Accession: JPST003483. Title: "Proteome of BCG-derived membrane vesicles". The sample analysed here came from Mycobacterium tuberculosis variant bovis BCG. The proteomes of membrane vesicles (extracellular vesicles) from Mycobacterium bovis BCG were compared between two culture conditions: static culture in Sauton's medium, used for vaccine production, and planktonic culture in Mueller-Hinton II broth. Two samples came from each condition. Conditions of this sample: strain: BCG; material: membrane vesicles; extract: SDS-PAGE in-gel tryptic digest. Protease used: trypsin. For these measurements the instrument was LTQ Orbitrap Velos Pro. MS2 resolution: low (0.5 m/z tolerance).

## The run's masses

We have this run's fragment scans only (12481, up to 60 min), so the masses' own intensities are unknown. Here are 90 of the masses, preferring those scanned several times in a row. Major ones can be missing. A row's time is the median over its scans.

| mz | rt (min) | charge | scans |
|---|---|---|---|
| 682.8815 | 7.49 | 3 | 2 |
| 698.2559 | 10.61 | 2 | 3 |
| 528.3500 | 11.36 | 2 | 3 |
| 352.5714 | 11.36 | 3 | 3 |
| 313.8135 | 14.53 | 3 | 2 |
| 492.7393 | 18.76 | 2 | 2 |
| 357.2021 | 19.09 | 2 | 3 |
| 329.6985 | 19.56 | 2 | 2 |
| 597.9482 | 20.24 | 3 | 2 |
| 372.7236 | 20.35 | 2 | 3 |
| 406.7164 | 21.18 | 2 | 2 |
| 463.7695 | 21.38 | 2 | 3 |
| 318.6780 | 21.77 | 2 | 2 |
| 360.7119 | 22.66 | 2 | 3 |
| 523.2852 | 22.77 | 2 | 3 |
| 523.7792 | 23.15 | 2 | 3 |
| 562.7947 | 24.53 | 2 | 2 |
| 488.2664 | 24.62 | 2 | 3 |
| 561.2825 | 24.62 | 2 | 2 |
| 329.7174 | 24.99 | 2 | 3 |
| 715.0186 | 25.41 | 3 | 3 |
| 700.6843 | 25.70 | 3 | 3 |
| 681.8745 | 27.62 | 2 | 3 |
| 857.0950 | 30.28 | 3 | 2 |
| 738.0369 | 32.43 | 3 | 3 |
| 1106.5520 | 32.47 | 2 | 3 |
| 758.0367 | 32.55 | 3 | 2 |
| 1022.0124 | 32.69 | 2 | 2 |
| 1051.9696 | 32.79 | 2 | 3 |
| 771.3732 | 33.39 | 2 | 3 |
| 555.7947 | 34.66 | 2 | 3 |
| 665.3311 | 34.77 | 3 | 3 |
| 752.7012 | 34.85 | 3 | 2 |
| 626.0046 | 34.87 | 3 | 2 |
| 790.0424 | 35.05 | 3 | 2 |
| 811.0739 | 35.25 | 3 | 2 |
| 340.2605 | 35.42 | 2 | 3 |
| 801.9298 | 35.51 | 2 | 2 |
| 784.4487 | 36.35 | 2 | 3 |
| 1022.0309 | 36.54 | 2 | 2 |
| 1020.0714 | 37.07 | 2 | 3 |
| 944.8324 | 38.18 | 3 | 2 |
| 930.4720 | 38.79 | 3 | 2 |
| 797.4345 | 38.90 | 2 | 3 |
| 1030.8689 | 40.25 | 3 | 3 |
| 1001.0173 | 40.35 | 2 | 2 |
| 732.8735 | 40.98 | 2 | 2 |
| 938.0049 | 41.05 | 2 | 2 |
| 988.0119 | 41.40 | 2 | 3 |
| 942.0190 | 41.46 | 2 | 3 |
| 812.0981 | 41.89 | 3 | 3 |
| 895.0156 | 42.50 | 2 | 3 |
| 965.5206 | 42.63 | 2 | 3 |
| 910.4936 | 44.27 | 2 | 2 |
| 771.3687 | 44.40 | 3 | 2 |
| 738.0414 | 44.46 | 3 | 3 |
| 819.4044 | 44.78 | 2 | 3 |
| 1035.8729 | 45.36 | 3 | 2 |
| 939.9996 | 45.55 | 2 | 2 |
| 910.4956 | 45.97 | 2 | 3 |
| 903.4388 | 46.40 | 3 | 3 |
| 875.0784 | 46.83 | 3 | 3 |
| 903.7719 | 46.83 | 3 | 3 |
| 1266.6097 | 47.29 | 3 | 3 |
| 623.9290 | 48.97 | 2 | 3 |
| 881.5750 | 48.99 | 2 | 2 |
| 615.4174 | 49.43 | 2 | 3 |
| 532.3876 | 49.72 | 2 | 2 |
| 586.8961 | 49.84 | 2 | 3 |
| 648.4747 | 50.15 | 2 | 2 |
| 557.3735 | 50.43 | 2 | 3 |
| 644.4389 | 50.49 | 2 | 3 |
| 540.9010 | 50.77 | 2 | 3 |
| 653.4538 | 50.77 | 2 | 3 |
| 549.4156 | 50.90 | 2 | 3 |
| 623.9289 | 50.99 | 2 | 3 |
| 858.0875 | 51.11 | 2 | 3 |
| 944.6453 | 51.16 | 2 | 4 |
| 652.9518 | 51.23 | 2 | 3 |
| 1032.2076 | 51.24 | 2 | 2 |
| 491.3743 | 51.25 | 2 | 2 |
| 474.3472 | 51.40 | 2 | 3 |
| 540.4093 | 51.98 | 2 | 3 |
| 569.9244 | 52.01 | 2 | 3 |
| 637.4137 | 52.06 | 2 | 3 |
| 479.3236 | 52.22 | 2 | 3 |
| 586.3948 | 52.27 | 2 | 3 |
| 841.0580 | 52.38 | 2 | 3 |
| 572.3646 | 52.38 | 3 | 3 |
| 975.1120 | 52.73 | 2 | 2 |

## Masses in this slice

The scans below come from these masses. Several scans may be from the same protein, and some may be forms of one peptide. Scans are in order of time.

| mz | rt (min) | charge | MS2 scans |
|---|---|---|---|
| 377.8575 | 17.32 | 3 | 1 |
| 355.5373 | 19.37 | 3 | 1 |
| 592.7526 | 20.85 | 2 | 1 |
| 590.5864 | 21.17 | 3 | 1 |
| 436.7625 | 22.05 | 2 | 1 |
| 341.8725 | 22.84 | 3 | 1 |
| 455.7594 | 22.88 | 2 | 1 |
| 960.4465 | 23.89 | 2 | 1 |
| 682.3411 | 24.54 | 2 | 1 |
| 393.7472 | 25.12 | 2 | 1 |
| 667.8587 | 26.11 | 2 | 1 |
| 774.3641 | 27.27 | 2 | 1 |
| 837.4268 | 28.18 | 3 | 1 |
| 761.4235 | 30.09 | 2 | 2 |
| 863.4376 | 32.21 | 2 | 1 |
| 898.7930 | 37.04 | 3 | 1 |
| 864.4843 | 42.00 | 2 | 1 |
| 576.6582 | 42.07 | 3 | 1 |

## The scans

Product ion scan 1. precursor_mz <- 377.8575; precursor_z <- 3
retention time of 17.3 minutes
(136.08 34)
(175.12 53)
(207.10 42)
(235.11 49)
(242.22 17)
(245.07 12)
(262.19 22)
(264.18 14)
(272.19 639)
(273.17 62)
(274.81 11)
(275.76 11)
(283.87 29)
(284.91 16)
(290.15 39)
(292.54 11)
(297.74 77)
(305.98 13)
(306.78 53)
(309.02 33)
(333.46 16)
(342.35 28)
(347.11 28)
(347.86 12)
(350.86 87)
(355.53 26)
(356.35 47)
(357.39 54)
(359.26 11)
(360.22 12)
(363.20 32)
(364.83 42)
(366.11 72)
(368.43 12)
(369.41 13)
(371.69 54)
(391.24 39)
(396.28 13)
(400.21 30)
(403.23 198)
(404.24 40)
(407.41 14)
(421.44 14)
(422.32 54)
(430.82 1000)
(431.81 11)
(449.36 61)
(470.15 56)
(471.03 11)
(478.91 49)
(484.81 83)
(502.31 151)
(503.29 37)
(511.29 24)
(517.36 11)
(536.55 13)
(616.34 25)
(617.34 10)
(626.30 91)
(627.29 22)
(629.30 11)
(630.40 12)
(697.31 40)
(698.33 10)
Fragment ions: y1+ +R at 175.12; y2+ +P at 272.19; y7++ at 449.36; y8++ +A at 484.81; b2+ +YA at 235.11; b3+ +R at 391.24; b5+ +PQ at 616.34; b7++ +ED at 430.82; y5-H2O+ at 626.30; a2+ at 207.10; a3+ at 363.20; b5+ isotope at 617.34; y5-H2O+ isotope at 627.29
Proposed sequence: YARPQEDPR
Confidence in the match: probable, 95%
From: FHA domain-containing protein FhaA (fhaA, P71590)

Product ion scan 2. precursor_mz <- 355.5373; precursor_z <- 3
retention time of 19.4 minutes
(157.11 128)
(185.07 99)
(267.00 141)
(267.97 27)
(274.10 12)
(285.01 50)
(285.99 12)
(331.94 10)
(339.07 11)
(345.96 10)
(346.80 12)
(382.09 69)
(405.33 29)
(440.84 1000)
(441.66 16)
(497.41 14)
Fragment ions: y8++ at 405.33; y9++ +A at 440.84; b2+ +AI at 185.07; a2+ or y1-H2O+ at 157.11
Proposed sequence: AIAGHIGAQAR
Confidence in the match: probable, 90%
From: Adenylate cyclase 2 (cyaB_2, A0A045KFS2)

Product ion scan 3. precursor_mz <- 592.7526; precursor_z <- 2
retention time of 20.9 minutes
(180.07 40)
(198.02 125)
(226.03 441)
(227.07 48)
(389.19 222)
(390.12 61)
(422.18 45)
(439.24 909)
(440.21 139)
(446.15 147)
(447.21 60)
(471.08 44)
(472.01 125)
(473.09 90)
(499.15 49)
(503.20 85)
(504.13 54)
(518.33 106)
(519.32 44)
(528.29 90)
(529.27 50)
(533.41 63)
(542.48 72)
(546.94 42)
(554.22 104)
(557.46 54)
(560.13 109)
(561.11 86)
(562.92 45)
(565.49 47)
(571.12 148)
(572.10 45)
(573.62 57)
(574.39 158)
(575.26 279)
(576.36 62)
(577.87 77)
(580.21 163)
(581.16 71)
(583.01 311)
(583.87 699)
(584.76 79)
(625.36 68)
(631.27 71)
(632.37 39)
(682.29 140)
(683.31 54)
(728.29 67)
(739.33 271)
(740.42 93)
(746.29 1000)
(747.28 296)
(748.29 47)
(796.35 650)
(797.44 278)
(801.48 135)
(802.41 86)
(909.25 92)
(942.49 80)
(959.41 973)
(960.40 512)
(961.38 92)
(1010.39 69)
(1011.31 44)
Fragment ions: y3+ +YTR at 439.24; y4+ +D at 554.22; y5+ +A at 625.36; y6+ +G at 682.29; y7+ +G at 739.33; y8+ +G at 796.35; y9+ +Y at 959.41; b2+ +QD(-18.01) at 226.03; b3+ +Y at 389.19; b4+ +G at 446.15; b5+ +G at 503.20; b6+ +G at 560.13; b7+ +A at 631.27; b8+ +D at 746.29; b9+ +Y at 909.25; b10+ +T at 1010.39; y3-NH3+ at 422.18; b8-H2O+ at 728.29; a2+ at 198.02; p-H2O++ at 583.87; b3+ isotope at 390.12; y3+ isotope at 440.21; b4+ isotope at 447.21; b7+ isotope at 632.37; y6+ isotope at 683.31; y7+ isotope at 740.42; b8+ isotope at 747.28; y8+ isotope at 797.44; y9+ isotope at 960.40; b10+ isotope at 1011.31
Proposed sequence: QD(-18.01)YGGGADYTR
Confidence in the match: probable, 85%
From: FHA domain-containing protein FhaA (fhaA, P71590)

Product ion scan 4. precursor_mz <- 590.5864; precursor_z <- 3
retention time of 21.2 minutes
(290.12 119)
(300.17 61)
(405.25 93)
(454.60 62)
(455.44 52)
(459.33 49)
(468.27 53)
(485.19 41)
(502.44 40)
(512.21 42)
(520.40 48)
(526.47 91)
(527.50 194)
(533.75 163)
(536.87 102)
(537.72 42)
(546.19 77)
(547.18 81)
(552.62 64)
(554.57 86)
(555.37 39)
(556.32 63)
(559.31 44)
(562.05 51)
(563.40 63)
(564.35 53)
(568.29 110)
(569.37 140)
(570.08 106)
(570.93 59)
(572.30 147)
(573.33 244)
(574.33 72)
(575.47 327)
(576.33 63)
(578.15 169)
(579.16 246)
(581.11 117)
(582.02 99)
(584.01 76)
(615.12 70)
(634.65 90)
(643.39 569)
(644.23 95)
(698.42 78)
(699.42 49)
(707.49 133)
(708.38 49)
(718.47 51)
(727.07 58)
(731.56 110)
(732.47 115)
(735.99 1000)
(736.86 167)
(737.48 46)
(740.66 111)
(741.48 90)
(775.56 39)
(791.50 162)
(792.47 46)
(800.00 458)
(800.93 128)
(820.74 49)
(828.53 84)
Fragment ions: y2+ +DR at 290.12; y3+ +D at 405.25; y4+ +Y at 568.29; y8++ at 536.87; y10++ +GR at 643.39; y11++ +Q at 707.49; y12++ +G at 735.99; y13++ +Q at 800.00; y13+++ at 533.75; y14++ +G at 828.53; b3+ +(+57.02)-GGQ at 300.17; b5+ +GQ at 485.19; b10++ at 520.40; b5-NH3+ at 468.27
Proposed sequence: (+57.02)-GGQGQGRPDEYYDDR
Confidence in the match: favoured, 80%
From: FHA domain-containing protein FhaA (fhaA, P71590), if the peptide is right

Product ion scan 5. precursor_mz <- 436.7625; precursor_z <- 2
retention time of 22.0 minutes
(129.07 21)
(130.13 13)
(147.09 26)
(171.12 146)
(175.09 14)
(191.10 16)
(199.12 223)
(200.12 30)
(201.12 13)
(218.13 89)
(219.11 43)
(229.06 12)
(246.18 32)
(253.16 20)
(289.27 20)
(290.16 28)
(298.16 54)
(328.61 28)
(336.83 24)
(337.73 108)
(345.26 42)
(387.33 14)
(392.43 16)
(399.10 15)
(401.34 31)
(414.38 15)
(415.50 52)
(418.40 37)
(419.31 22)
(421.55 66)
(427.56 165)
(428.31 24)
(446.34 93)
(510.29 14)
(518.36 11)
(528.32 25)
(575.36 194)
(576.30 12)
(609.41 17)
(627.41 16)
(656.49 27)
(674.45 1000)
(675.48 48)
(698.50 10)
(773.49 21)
Fragment ions: y2+ +AR at 246.18; y3+ +V at 345.26; y4+ +T at 446.34; y5+ +E at 575.36; y6+ +V at 674.45; y6++ at 337.73; y7+ +V at 773.49; b2+ +VV at 199.12; b3+ +V at 298.16; b5+ +ET at 528.32; b6+ +V at 627.41; y6-H2O+ at 656.49; b6-H2O+ at 609.41; a2+ at 171.12; p-H2O++ at 427.56; y5+ isotope at 576.30; y6+ isotope at 675.48
Proposed sequence: VVVETVAR
Confidence in the match: secure, 99%
From: Adenylate cyclase 2 (cyaB_2, A0A045KFS2)

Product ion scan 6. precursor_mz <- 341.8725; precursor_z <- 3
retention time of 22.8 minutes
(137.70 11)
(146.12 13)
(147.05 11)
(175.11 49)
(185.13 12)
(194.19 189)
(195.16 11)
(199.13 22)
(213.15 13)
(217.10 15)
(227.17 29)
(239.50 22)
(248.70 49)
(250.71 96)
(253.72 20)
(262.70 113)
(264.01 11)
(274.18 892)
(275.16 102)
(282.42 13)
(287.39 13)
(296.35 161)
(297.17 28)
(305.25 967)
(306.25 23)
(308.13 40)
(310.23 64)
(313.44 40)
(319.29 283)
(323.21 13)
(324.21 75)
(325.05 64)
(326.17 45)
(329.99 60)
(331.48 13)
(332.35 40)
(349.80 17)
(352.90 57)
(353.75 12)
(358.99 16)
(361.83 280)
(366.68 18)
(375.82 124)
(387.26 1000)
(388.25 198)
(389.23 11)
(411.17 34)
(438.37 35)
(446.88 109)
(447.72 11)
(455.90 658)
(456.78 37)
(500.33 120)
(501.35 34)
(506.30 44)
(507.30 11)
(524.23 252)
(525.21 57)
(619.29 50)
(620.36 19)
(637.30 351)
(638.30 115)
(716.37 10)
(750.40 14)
Fragment ions: y1+ +R at 175.11; y2+ +V at 274.18; y3+ +I at 387.26; y3++ at 194.19; y4+ +I at 500.33; y4++ at 250.71; y8++ at 455.90; b3+ +LGH at 308.13; b5+ +SE at 524.23; b5++ at 262.70; b6+ +I at 637.30; b6++ at 319.29; b7+ +I at 750.40; b7++ at 375.82; y8-H2O++ at 446.88; b5-H2O+ at 506.30; b6-H2O+ at 619.29; b6-H2O++ at 310.23; y3+ isotope at 388.25; y4+ isotope at 501.35; b5-H2O+ isotope at 507.30; b5+ isotope at 525.21; b6-H2O+ isotope at 620.36; b6+ isotope at 638.30
Proposed sequence: LGHSEIIVR
Confidence in the match: probable, 90%
From: FHA domain-containing protein FhaA (fhaA, P71590)

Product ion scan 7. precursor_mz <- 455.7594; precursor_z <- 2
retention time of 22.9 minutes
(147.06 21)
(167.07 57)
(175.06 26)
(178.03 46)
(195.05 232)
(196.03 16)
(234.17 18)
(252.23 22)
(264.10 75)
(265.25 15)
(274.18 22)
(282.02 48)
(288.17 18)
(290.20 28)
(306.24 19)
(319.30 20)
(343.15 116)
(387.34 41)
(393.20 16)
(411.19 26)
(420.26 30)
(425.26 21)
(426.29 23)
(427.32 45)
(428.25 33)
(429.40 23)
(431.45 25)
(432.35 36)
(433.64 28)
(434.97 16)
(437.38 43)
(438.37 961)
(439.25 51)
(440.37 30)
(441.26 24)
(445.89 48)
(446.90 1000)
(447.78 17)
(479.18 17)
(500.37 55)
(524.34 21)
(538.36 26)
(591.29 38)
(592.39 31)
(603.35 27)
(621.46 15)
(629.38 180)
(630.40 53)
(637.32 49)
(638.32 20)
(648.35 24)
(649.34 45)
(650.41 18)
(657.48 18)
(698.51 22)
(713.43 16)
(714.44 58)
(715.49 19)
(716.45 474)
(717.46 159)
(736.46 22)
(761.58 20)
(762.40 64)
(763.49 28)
Compared with scan 6, this peptide measures about 113.09 Da lighter. Shared peaks include scan 6's y1+, y2+, y3+ and y4+. Shifted by that mass: scan 6's b3+ to 195.05 (b2+ here), b5+ to 411.19 (b4+ here), b6+ to 524.34 (b5+ here), b7+ to 637.32 (b6+ here).
Fragment ions: y1+ +R at 175.06; y2+ +V at 274.18; y3+ +I at 387.34; y4+ +I at 500.37; y5+ +E at 629.38; y6+ +S at 716.45; b2+ +GH at 195.05; b3+ +S at 282.02; b4+ +E at 411.19; b5+ +I at 524.34; b6+ +I at 637.32; b7+ +V at 736.46; y6-H2O+ at 698.51; b3-H2O+ at 264.10; a2+ at 167.07; p-H2O++ at 446.90; y5+ isotope at 630.40; b6+ isotope at 638.32; y6+ isotope at 717.46
Proposed sequence: GHSEIIVR
Confidence in the match: secure, 99%
From: FHA domain-containing protein FhaA (fhaA, P71590)

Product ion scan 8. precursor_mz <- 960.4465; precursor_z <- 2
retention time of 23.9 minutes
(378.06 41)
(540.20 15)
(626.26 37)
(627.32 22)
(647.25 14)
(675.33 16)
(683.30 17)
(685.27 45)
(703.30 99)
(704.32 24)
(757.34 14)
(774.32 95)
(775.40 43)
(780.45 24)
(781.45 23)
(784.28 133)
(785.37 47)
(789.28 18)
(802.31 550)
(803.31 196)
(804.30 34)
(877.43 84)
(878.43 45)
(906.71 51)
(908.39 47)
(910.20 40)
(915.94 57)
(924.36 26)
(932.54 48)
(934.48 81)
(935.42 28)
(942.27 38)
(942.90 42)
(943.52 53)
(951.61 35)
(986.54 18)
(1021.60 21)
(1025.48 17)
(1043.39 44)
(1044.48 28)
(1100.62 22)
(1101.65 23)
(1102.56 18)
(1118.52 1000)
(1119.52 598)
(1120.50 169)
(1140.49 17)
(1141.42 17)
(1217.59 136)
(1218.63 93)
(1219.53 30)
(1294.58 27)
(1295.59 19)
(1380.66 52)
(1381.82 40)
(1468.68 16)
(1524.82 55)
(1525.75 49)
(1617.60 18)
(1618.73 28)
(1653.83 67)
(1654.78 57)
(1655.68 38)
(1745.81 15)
Fragment ions: y5+ at 626.26; y6+ +G at 683.30; y7+ +P at 780.45; y8+ +P at 877.43; y9+ +G at 934.48; y10+ +S at 1021.60; y11+ +P at 1118.52; y12+ +V at 1217.59; y13+ +Y at 1380.66; y15+ +GS at 1524.82; y16+ +E at 1653.83; b5+ at 540.20; b6+ +Y at 703.30; b7+ +V at 802.31; b10+ +PSG at 1043.39; b11+ +P at 1140.49; b13+ +PG at 1294.58; b17+ at 1745.81; y11-H2O+ at 1100.62; y11-NH3+ at 1101.65; b3-H2O+ at 378.06; b6-H2O+ at 685.27; b7-H2O+ at 784.28; b10-H2O+ at 1025.48; a7+ at 774.32; p-H2O++ at 951.61; b6+ isotope at 704.32; b7-H2O+ isotope at 785.37; b7+ isotope at 803.31; y8+ isotope at 878.43; y9+ isotope at 935.42; b10+ isotope at 1044.48; y11-NH3+ isotope at 1102.56; y11+ isotope at 1119.52; y12+ isotope at 1218.63; b13+ isotope at 1295.59; y13+ isotope at 1381.82; y15+ isotope at 1525.75; y16+ isotope at 1654.78
Proposed sequence: HEEGSYVPSGPPGPPEQR
Confidence in the match: secure, 99%
From: FHA domain-containing protein FhaA (fhaA, P71590)

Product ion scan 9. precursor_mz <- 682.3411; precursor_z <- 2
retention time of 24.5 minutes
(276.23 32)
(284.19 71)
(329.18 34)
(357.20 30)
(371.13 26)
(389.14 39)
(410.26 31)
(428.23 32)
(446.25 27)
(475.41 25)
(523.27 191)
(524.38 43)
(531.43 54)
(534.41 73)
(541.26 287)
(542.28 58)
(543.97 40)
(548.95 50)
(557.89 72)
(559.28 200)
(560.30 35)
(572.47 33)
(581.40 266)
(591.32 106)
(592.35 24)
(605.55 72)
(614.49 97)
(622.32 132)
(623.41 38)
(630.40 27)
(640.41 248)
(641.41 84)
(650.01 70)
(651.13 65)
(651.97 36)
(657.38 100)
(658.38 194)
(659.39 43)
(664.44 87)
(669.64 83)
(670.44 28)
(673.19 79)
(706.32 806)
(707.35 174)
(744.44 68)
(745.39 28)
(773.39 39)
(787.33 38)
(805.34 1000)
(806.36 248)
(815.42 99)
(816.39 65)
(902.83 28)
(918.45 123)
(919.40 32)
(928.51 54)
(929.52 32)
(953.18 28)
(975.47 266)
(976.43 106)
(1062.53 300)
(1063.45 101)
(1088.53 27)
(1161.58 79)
Fragment ions: none made
Proposed sequence: not identified

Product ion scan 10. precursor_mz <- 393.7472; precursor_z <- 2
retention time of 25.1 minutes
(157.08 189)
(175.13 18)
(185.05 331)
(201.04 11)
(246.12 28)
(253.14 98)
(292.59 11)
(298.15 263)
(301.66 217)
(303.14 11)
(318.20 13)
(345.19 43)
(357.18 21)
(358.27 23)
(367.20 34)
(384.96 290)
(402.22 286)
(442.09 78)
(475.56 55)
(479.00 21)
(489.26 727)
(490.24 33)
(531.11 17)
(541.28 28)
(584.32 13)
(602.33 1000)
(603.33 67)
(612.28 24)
Fragment ions: y1+ +R at 175.13; y2+ +A at 246.12; y3+ +V at 345.19; y6+ +SGL at 602.33; y6++ at 301.66; y7++ +I at 358.27; b2+ +AI at 185.05; b5+ +SGL at 442.09; b6+ +V at 541.28; b7+ +A at 612.28; a2+ or y1-H2O+ at 157.08; p-H2O++ at 384.96; y6+ isotope at 603.33
Proposed sequence: AISGLVAR
Confidence in the match: favoured, 80%
From: Uncharacterized protein (ERS007657_02731, A0A655AIX0), if the peptide is right

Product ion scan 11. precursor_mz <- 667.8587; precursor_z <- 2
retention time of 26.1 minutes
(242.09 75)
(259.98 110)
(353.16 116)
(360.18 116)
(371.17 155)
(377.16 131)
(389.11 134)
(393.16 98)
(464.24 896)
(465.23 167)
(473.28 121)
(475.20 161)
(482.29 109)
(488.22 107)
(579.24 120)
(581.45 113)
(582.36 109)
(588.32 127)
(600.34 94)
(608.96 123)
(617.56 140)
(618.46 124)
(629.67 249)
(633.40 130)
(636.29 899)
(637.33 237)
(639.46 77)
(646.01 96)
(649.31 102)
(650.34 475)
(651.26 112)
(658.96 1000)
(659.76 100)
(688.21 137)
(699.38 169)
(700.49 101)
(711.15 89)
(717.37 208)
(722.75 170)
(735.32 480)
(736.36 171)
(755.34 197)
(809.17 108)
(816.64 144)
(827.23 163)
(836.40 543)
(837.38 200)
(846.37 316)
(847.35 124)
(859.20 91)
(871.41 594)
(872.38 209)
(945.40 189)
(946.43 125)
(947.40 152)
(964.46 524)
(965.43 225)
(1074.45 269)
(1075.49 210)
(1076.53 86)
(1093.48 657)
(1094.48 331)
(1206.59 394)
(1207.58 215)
Fragment ions: y3+ +FAR at 393.16; y4+ +A at 464.24; y5+ +D at 579.24; y6+ +G at 636.29; y7+ +V at 735.32; y8+ +T at 836.40; y9+ +Q at 964.46; y10+ +E at 1093.48; y11+ +L at 1206.59; b2+ +KL at 242.09; b3+ +E at 371.17; b5+ +QT at 600.34; b6+ +V at 699.38; b8+ +GD at 871.41; y7-H2O+ at 717.37; y9-NH3+ at 947.40; b3-H2O+ at 353.16; b4-NH3+ at 482.29; p-H2O++ at 658.96; y4+ isotope at 465.23; y6+ isotope at 637.33; b6+ isotope at 700.49; y7+ isotope at 736.36; y8+ isotope at 837.38; b8+ isotope at 872.38; y9+ isotope at 965.43; y10+ isotope at 1094.48; y11+ isotope at 1207.58
Proposed sequence: KLEQTVGDAFAR
Confidence in the match: secure, 99%
From: FHA domain-containing protein FhaA (fhaA, P71590)

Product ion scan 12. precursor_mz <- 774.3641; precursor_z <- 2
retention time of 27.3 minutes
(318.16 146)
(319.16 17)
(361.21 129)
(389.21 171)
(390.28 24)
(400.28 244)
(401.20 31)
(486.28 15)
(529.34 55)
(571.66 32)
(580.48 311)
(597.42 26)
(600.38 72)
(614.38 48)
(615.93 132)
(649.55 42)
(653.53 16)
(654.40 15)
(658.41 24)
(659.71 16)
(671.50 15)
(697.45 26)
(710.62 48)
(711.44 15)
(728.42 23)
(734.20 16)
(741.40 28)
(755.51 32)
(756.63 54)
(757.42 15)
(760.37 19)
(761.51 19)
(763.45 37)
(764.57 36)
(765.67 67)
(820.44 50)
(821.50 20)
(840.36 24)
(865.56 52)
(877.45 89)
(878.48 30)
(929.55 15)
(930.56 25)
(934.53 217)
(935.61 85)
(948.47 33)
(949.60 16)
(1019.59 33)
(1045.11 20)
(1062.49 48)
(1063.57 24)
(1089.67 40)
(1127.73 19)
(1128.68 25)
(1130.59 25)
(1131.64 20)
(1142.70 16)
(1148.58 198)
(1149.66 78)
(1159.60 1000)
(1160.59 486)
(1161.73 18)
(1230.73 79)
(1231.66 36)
Fragment ions: y4+ at 400.28; y5+ +E at 529.34; y6+ +A at 600.38; y7+ +Y at 763.45; y8+ +G at 820.44; y9+ +G at 877.45; y10+ +G at 934.53; y11+ +Q at 1062.49; y12+ +P at 1159.60; y12++ at 580.48; y13+ +A at 1230.73; y13++ at 615.93; y14++ +Y at 697.45; b3+ +PGY at 318.16; b4+ +A at 389.21; b5+ +P at 486.28; b6+ +Q at 614.38; b8+ +GG at 728.42; b10+ +GY at 948.47; b11+ +A at 1019.59; b12+ +E at 1148.58; b6-NH3+ at 597.42; b10-H2O+ at 930.56; b12-H2O+ at 1130.59; a4+ at 361.21; b4+ isotope at 390.28; y4+ isotope at 401.20; y8+ isotope at 821.50; y9+ isotope at 878.48; y10+ isotope at 935.61; b10+ isotope at 949.60; y11+ isotope at 1063.57; b12-H2O+ isotope at 1131.64; b12+ isotope at 1149.66; y12+ isotope at 1160.59; y13+ isotope at 1231.66
Proposed sequence: PGYAPQGGGYAEPAGR
Confidence in the match: secure, 99%
From: FHA domain-containing protein FhaA (fhaA, P71590)

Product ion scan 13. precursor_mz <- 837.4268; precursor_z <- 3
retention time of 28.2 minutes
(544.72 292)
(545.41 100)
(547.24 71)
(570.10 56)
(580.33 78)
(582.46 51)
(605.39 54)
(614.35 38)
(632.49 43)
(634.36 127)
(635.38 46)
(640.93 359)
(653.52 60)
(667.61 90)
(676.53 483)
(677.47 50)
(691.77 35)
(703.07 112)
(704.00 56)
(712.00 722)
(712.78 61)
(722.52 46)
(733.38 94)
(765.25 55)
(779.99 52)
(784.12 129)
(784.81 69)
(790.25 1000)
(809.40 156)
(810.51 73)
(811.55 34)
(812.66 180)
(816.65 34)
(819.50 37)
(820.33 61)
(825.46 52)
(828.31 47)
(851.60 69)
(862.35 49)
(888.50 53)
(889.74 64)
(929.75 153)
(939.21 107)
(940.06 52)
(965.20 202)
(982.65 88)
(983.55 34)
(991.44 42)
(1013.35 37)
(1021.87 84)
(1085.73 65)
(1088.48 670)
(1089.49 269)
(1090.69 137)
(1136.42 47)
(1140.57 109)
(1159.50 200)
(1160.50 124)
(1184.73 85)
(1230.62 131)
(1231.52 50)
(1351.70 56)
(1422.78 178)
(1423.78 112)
Fragment ions: y5+ at 547.24; y6+ +S at 634.36; y7+ +V at 733.38; y8+ +E at 862.35; y9+ +E at 991.44; y10+ +P at 1088.48; y10++ at 544.72; y11+ +A at 1159.50; y11++ at 580.33; y12+ +A at 1230.62; y16++ at 851.60; y17++ +R at 929.75; y18++ +A at 965.20; y19++ +L at 1021.87; y20++ +Q at 1085.73; y22++ +PT at 1184.73; y22+++ at 790.25; b6+ at 582.46; b8+ +AR at 809.40; b12++ at 640.93; b13+ +A at 1351.70; b13++ at 676.53; b14+ +A at 1422.78; b14++ at 712.00; b18++ at 939.21; b19++ +S at 982.65; b23+++ at 812.66; b9-H2O+ at 888.50; b14-H2O++ at 703.07; b8+ isotope at 810.51; y10+ isotope at 1089.49; y11+ isotope at 1160.50; y12+ isotope at 1231.52; b14+ isotope at 1423.78
Proposed sequence: AAPTQLARPM(+15.99)NLAAPEEVSSEVRG
Confidence in the match: secure, 99%
From: Adenylate cyclase 2 (cyaB_2, A0A045KFS2)

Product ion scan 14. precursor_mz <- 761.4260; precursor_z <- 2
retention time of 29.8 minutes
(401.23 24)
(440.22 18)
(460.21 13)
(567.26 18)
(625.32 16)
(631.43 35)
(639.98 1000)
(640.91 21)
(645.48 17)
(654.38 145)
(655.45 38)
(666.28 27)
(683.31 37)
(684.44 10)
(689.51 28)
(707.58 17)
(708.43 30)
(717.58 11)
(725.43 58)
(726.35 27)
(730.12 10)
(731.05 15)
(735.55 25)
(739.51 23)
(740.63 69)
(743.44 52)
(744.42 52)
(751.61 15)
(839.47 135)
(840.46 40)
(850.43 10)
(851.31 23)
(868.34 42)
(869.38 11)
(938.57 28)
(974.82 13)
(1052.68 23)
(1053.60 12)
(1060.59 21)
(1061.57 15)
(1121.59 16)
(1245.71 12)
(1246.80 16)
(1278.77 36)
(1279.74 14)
Fragment ions: y3+ +ILR at 401.23; y6+ +PGV at 654.38; y7+ +A at 725.43; y8+ +N at 839.47; y9+ +V at 938.57; y10+ +N at 1052.68; y12+ +PE at 1278.77; y12++ at 639.98; y13++ +V at 689.51; b7+ at 683.31; b9+ +NA at 868.34; y7-NH3+ at 708.43; b7-NH3+ at 666.28; b9-NH3+ at 851.31; y6+ isotope at 655.45; b7+ isotope at 684.44; y7+ isotope at 726.35; b9+ isotope at 869.38; y10+ isotope at 1053.60; y12+ isotope at 1279.74
Proposed sequence: SGVPENVNAPGVILR
Confidence in the match: secure, 99%
From: Adenylate cyclase 2 (cyaB_2, A0A045KFS2)

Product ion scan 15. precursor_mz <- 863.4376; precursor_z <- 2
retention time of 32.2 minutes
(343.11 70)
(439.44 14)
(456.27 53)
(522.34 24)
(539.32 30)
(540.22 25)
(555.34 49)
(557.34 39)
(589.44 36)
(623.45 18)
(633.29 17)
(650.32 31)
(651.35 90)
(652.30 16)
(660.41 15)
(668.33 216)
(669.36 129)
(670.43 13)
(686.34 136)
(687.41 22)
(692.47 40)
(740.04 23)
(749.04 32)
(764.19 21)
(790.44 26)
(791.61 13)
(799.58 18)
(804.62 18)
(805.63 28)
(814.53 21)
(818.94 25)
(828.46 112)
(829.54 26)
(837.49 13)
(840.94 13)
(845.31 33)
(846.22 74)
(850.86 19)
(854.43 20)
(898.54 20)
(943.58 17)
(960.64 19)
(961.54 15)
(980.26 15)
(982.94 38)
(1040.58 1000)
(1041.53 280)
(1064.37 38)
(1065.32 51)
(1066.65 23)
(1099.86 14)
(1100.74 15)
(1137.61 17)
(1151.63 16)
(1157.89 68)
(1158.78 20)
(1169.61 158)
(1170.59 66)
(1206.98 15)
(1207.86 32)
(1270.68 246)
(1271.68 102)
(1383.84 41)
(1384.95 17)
Fragment ions: y5+ at 589.44; y6+ +A at 660.41; y8+ +PA at 828.46; y10+ +PD at 1040.58; y11+ +E at 1169.61; y12+ +T at 1270.68; y13+ +L at 1383.84; y13++ at 692.47; y14++ +L at 749.04; b3+ +DNL at 343.11; b4+ +L at 456.27; b5+ +T at 557.34; b6+ +E at 686.34; b10+ at 1066.65; b11+ +A at 1137.61; b5-H2O+ at 539.32; b6-H2O+ at 668.33; p-H2O++ at 854.43; b6+ isotope at 687.41; y8+ isotope at 829.54; y10+ isotope at 1041.53; y11+ isotope at 1170.59; y12+ isotope at 1271.68; y13+ isotope at 1384.95
Proposed sequence: DNLLTEPDPAATELAR
Confidence in the match: secure, 99%
From: Adenylate cyclase 2 (cyaB_2, A0A045KFS2)

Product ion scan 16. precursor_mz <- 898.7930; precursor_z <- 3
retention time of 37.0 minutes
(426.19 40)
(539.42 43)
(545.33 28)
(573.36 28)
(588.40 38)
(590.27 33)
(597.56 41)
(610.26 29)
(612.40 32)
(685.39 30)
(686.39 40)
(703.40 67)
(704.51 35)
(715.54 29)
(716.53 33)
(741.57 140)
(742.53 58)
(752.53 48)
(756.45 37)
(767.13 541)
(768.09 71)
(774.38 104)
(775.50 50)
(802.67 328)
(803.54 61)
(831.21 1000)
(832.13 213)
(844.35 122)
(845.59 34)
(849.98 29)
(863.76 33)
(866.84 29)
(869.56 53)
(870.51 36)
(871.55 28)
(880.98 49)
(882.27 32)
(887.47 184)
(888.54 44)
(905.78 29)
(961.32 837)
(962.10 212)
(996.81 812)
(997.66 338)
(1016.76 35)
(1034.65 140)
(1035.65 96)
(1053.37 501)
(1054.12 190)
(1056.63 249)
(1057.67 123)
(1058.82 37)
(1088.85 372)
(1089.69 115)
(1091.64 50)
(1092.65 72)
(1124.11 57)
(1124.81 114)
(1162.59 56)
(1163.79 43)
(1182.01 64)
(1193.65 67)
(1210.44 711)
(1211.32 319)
Fragment ions: y6+ at 588.40; y8+ +GA at 716.53; y10+ +GA at 844.35; y12+ +PD at 1056.63; y13+ +H at 1193.65; y16++ +PIE at 767.13; y17++ +A at 802.67; y18++ +G at 831.21; y20++ +IF at 961.32; y21++ +A at 996.81; y22++ +L at 1053.37; y23++ +A at 1088.85; y24++ +A at 1124.11; y26++ +GD at 1210.44; b6+ at 590.27; b7+ +L at 703.40; b8+ +A at 774.38; b9+ +I at 887.47; b10+ +F at 1034.65; b11+ +G at 1091.64; b12+ +A at 1162.59; b7-H2O+ at 685.39; b8-H2O+ at 756.45; b7+ isotope at 704.51; b8+ isotope at 775.50; b9+ isotope at 888.54; b10+ isotope at 1035.65; y12+ isotope at 1057.67
Proposed sequence: FQGDAALAIFGAPIEHPDGAGAALSAAR
Confidence in the match: secure, 99%
From: Adenylate cyclase 2 (cyaB_2, A0A045KFS2)

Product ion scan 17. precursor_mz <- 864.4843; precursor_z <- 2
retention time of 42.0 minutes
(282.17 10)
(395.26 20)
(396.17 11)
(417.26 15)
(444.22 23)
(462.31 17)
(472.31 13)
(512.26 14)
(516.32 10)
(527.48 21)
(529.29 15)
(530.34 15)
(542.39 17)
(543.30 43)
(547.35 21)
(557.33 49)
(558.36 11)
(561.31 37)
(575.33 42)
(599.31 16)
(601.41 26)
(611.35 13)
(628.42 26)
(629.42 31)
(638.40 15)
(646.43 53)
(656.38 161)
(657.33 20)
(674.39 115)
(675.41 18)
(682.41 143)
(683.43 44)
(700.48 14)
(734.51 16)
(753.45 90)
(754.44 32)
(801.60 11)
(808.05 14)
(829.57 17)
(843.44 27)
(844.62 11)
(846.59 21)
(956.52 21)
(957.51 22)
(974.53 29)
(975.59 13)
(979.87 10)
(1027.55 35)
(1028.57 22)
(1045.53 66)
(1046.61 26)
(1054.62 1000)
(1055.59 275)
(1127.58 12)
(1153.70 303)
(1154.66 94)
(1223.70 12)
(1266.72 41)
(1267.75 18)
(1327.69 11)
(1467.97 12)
Fragment ions: y4+ at 472.31; y5+ +E at 601.41; y6+ +V at 700.48; y8+ +QE at 957.51; y9+ +P at 1054.62; y10+ +V at 1153.70; y11+ +I at 1266.72; b6+ at 575.33; b7+ +V at 674.39; b10+ +PQE at 1028.57; b13+ +VEA at 1327.69; y6-H2O+ at 682.41; b5-H2O+ at 444.22; b6-H2O+ at 557.33; b7-H2O+ at 656.38; b8-H2O+ at 753.45; a6+ at 547.35; a7+ at 646.43; b6-H2O+ isotope at 558.36; b7-H2O+ isotope at 657.33; b7+ isotope at 675.41; y9+ isotope at 1055.59; y10+ isotope at 1154.66; y11+ isotope at 1267.75
Proposed sequence: IFGGSIVPQEVEALLR
Confidence in the match: secure, 99%
From: FHA domain-containing protein FhaA (fhaA, P71590)

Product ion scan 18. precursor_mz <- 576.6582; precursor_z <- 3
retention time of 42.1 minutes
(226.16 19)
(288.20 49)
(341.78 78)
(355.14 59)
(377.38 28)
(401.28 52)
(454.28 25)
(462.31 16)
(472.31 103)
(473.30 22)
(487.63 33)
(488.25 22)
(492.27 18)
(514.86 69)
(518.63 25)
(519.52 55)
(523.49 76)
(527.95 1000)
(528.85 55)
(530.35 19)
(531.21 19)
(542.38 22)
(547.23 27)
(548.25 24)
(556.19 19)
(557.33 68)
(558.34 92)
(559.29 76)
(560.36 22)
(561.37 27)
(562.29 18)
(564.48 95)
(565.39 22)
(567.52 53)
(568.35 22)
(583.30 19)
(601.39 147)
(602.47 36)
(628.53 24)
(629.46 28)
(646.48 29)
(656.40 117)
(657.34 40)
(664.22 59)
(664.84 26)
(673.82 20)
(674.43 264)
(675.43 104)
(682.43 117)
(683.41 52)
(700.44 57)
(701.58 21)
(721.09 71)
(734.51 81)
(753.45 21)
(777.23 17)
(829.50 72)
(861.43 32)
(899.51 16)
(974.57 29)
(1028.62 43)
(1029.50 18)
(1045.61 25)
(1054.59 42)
Same neutral mass as scan 17, at another charge and at about the same time. The peaks in common include that scan's b7+, b10+, y4+, y5+, y6+ and y9+.
Fragment ions: y2+ +LR at 288.20; y3+ +L at 401.28; y4+ +A at 472.31; y5+ +E at 601.39; y6+ +V at 700.44; y7+ +E at 829.50; y9+ +PQ at 1054.59; y9++ at 527.95; y14++ at 734.51; b7+ at 674.43; b9+ +PQ at 899.51; b10+ +E at 1028.62; b10++ at 514.86; b11++ +V at 564.48; y4-H2O+ at 454.28; y6-H2O+ at 682.43; b6-H2O+ at 557.33; b6-NH3+ at 558.34; b7-H2O+ at 656.40; b8-H2O+ at 753.45; y4+ isotope at 473.30; y5+ isotope at 602.47; b7-H2O+ isotope at 657.34; b7+ isotope at 675.43; y6+ isotope at 701.58; b10+ isotope at 1029.50
Proposed sequence: IFGGSIVPQEVEALLR
Confidence in the match: secure, 99%
From: FHA domain-containing protein FhaA (fhaA, P71590)

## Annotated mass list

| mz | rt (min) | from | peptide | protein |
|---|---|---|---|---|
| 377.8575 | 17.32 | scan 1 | YARPQEDPR | fhaA |
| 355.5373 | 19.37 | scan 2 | AIAGHIGAQAR | Adenylate cyclase 2 (A0A045KFS2) |
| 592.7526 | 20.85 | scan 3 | QD(-18.01)YGGGADYTR | fhaA |
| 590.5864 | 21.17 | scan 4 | (+57.02)-GGQGQGRPDEYYDDR (uncertain) | fhaA, if the peptide is right |
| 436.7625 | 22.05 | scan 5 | VVVETVAR | Adenylate cyclase 2 (A0A045KFS2) |
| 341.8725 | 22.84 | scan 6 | LGHSEIIVR | fhaA |
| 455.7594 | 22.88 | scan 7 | GHSEIIVR | fhaA |
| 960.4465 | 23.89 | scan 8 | HEEGSYVPSGPPGPPEQR | fhaA |
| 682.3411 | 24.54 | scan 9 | not assigned | - |
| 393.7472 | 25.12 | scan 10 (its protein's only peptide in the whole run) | AISGLVAR (uncertain) | Uncharacterized protein (A0A655AIX0), if the peptide is right (rests on one peptide) |
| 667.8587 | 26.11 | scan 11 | KLEQTVGDAFAR | fhaA |
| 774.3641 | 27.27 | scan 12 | PGYAPQGGGYAEPAGR | fhaA |
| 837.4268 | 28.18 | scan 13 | AAPTQLARPM(+15.99)NLAAPEEVSSEVRG | Adenylate cyclase 2 (A0A045KFS2) |
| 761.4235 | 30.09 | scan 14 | SGVPENVNAPGVILR | Adenylate cyclase 2 (A0A045KFS2) |
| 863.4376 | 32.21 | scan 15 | DNLLTEPDPAATELAR | Adenylate cyclase 2 (A0A045KFS2) |
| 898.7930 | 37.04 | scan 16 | FQGDAALAIFGAPIEHPDGAGAALSAAR | Adenylate cyclase 2 (A0A045KFS2) |
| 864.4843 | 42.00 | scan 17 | IFGGSIVPQEVEALLR | fhaA |
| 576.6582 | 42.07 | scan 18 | IFGGSIVPQEVEALLR | fhaA |

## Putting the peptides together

- Scans 1, 3, 6, 7, 8, 11, 12, 17 and 18: 8 peptides of FHA domain-containing protein FhaA (fhaA, P71590). These scans cover residues 14-41, 179-187, 328-345, 368-378, 386-401 and 517-525 of its 527 residues. Scan 4 may belong here too.
- Scans 2, 5, 13, 14, 15 and 16: 6 peptides of Adenylate cyclase 2 (cyaB_2, A0A045KFS2). These scans cover residues 117-132, 205-219, 393-400, 408-435, 459-469 and 526-549 of its 549 residues.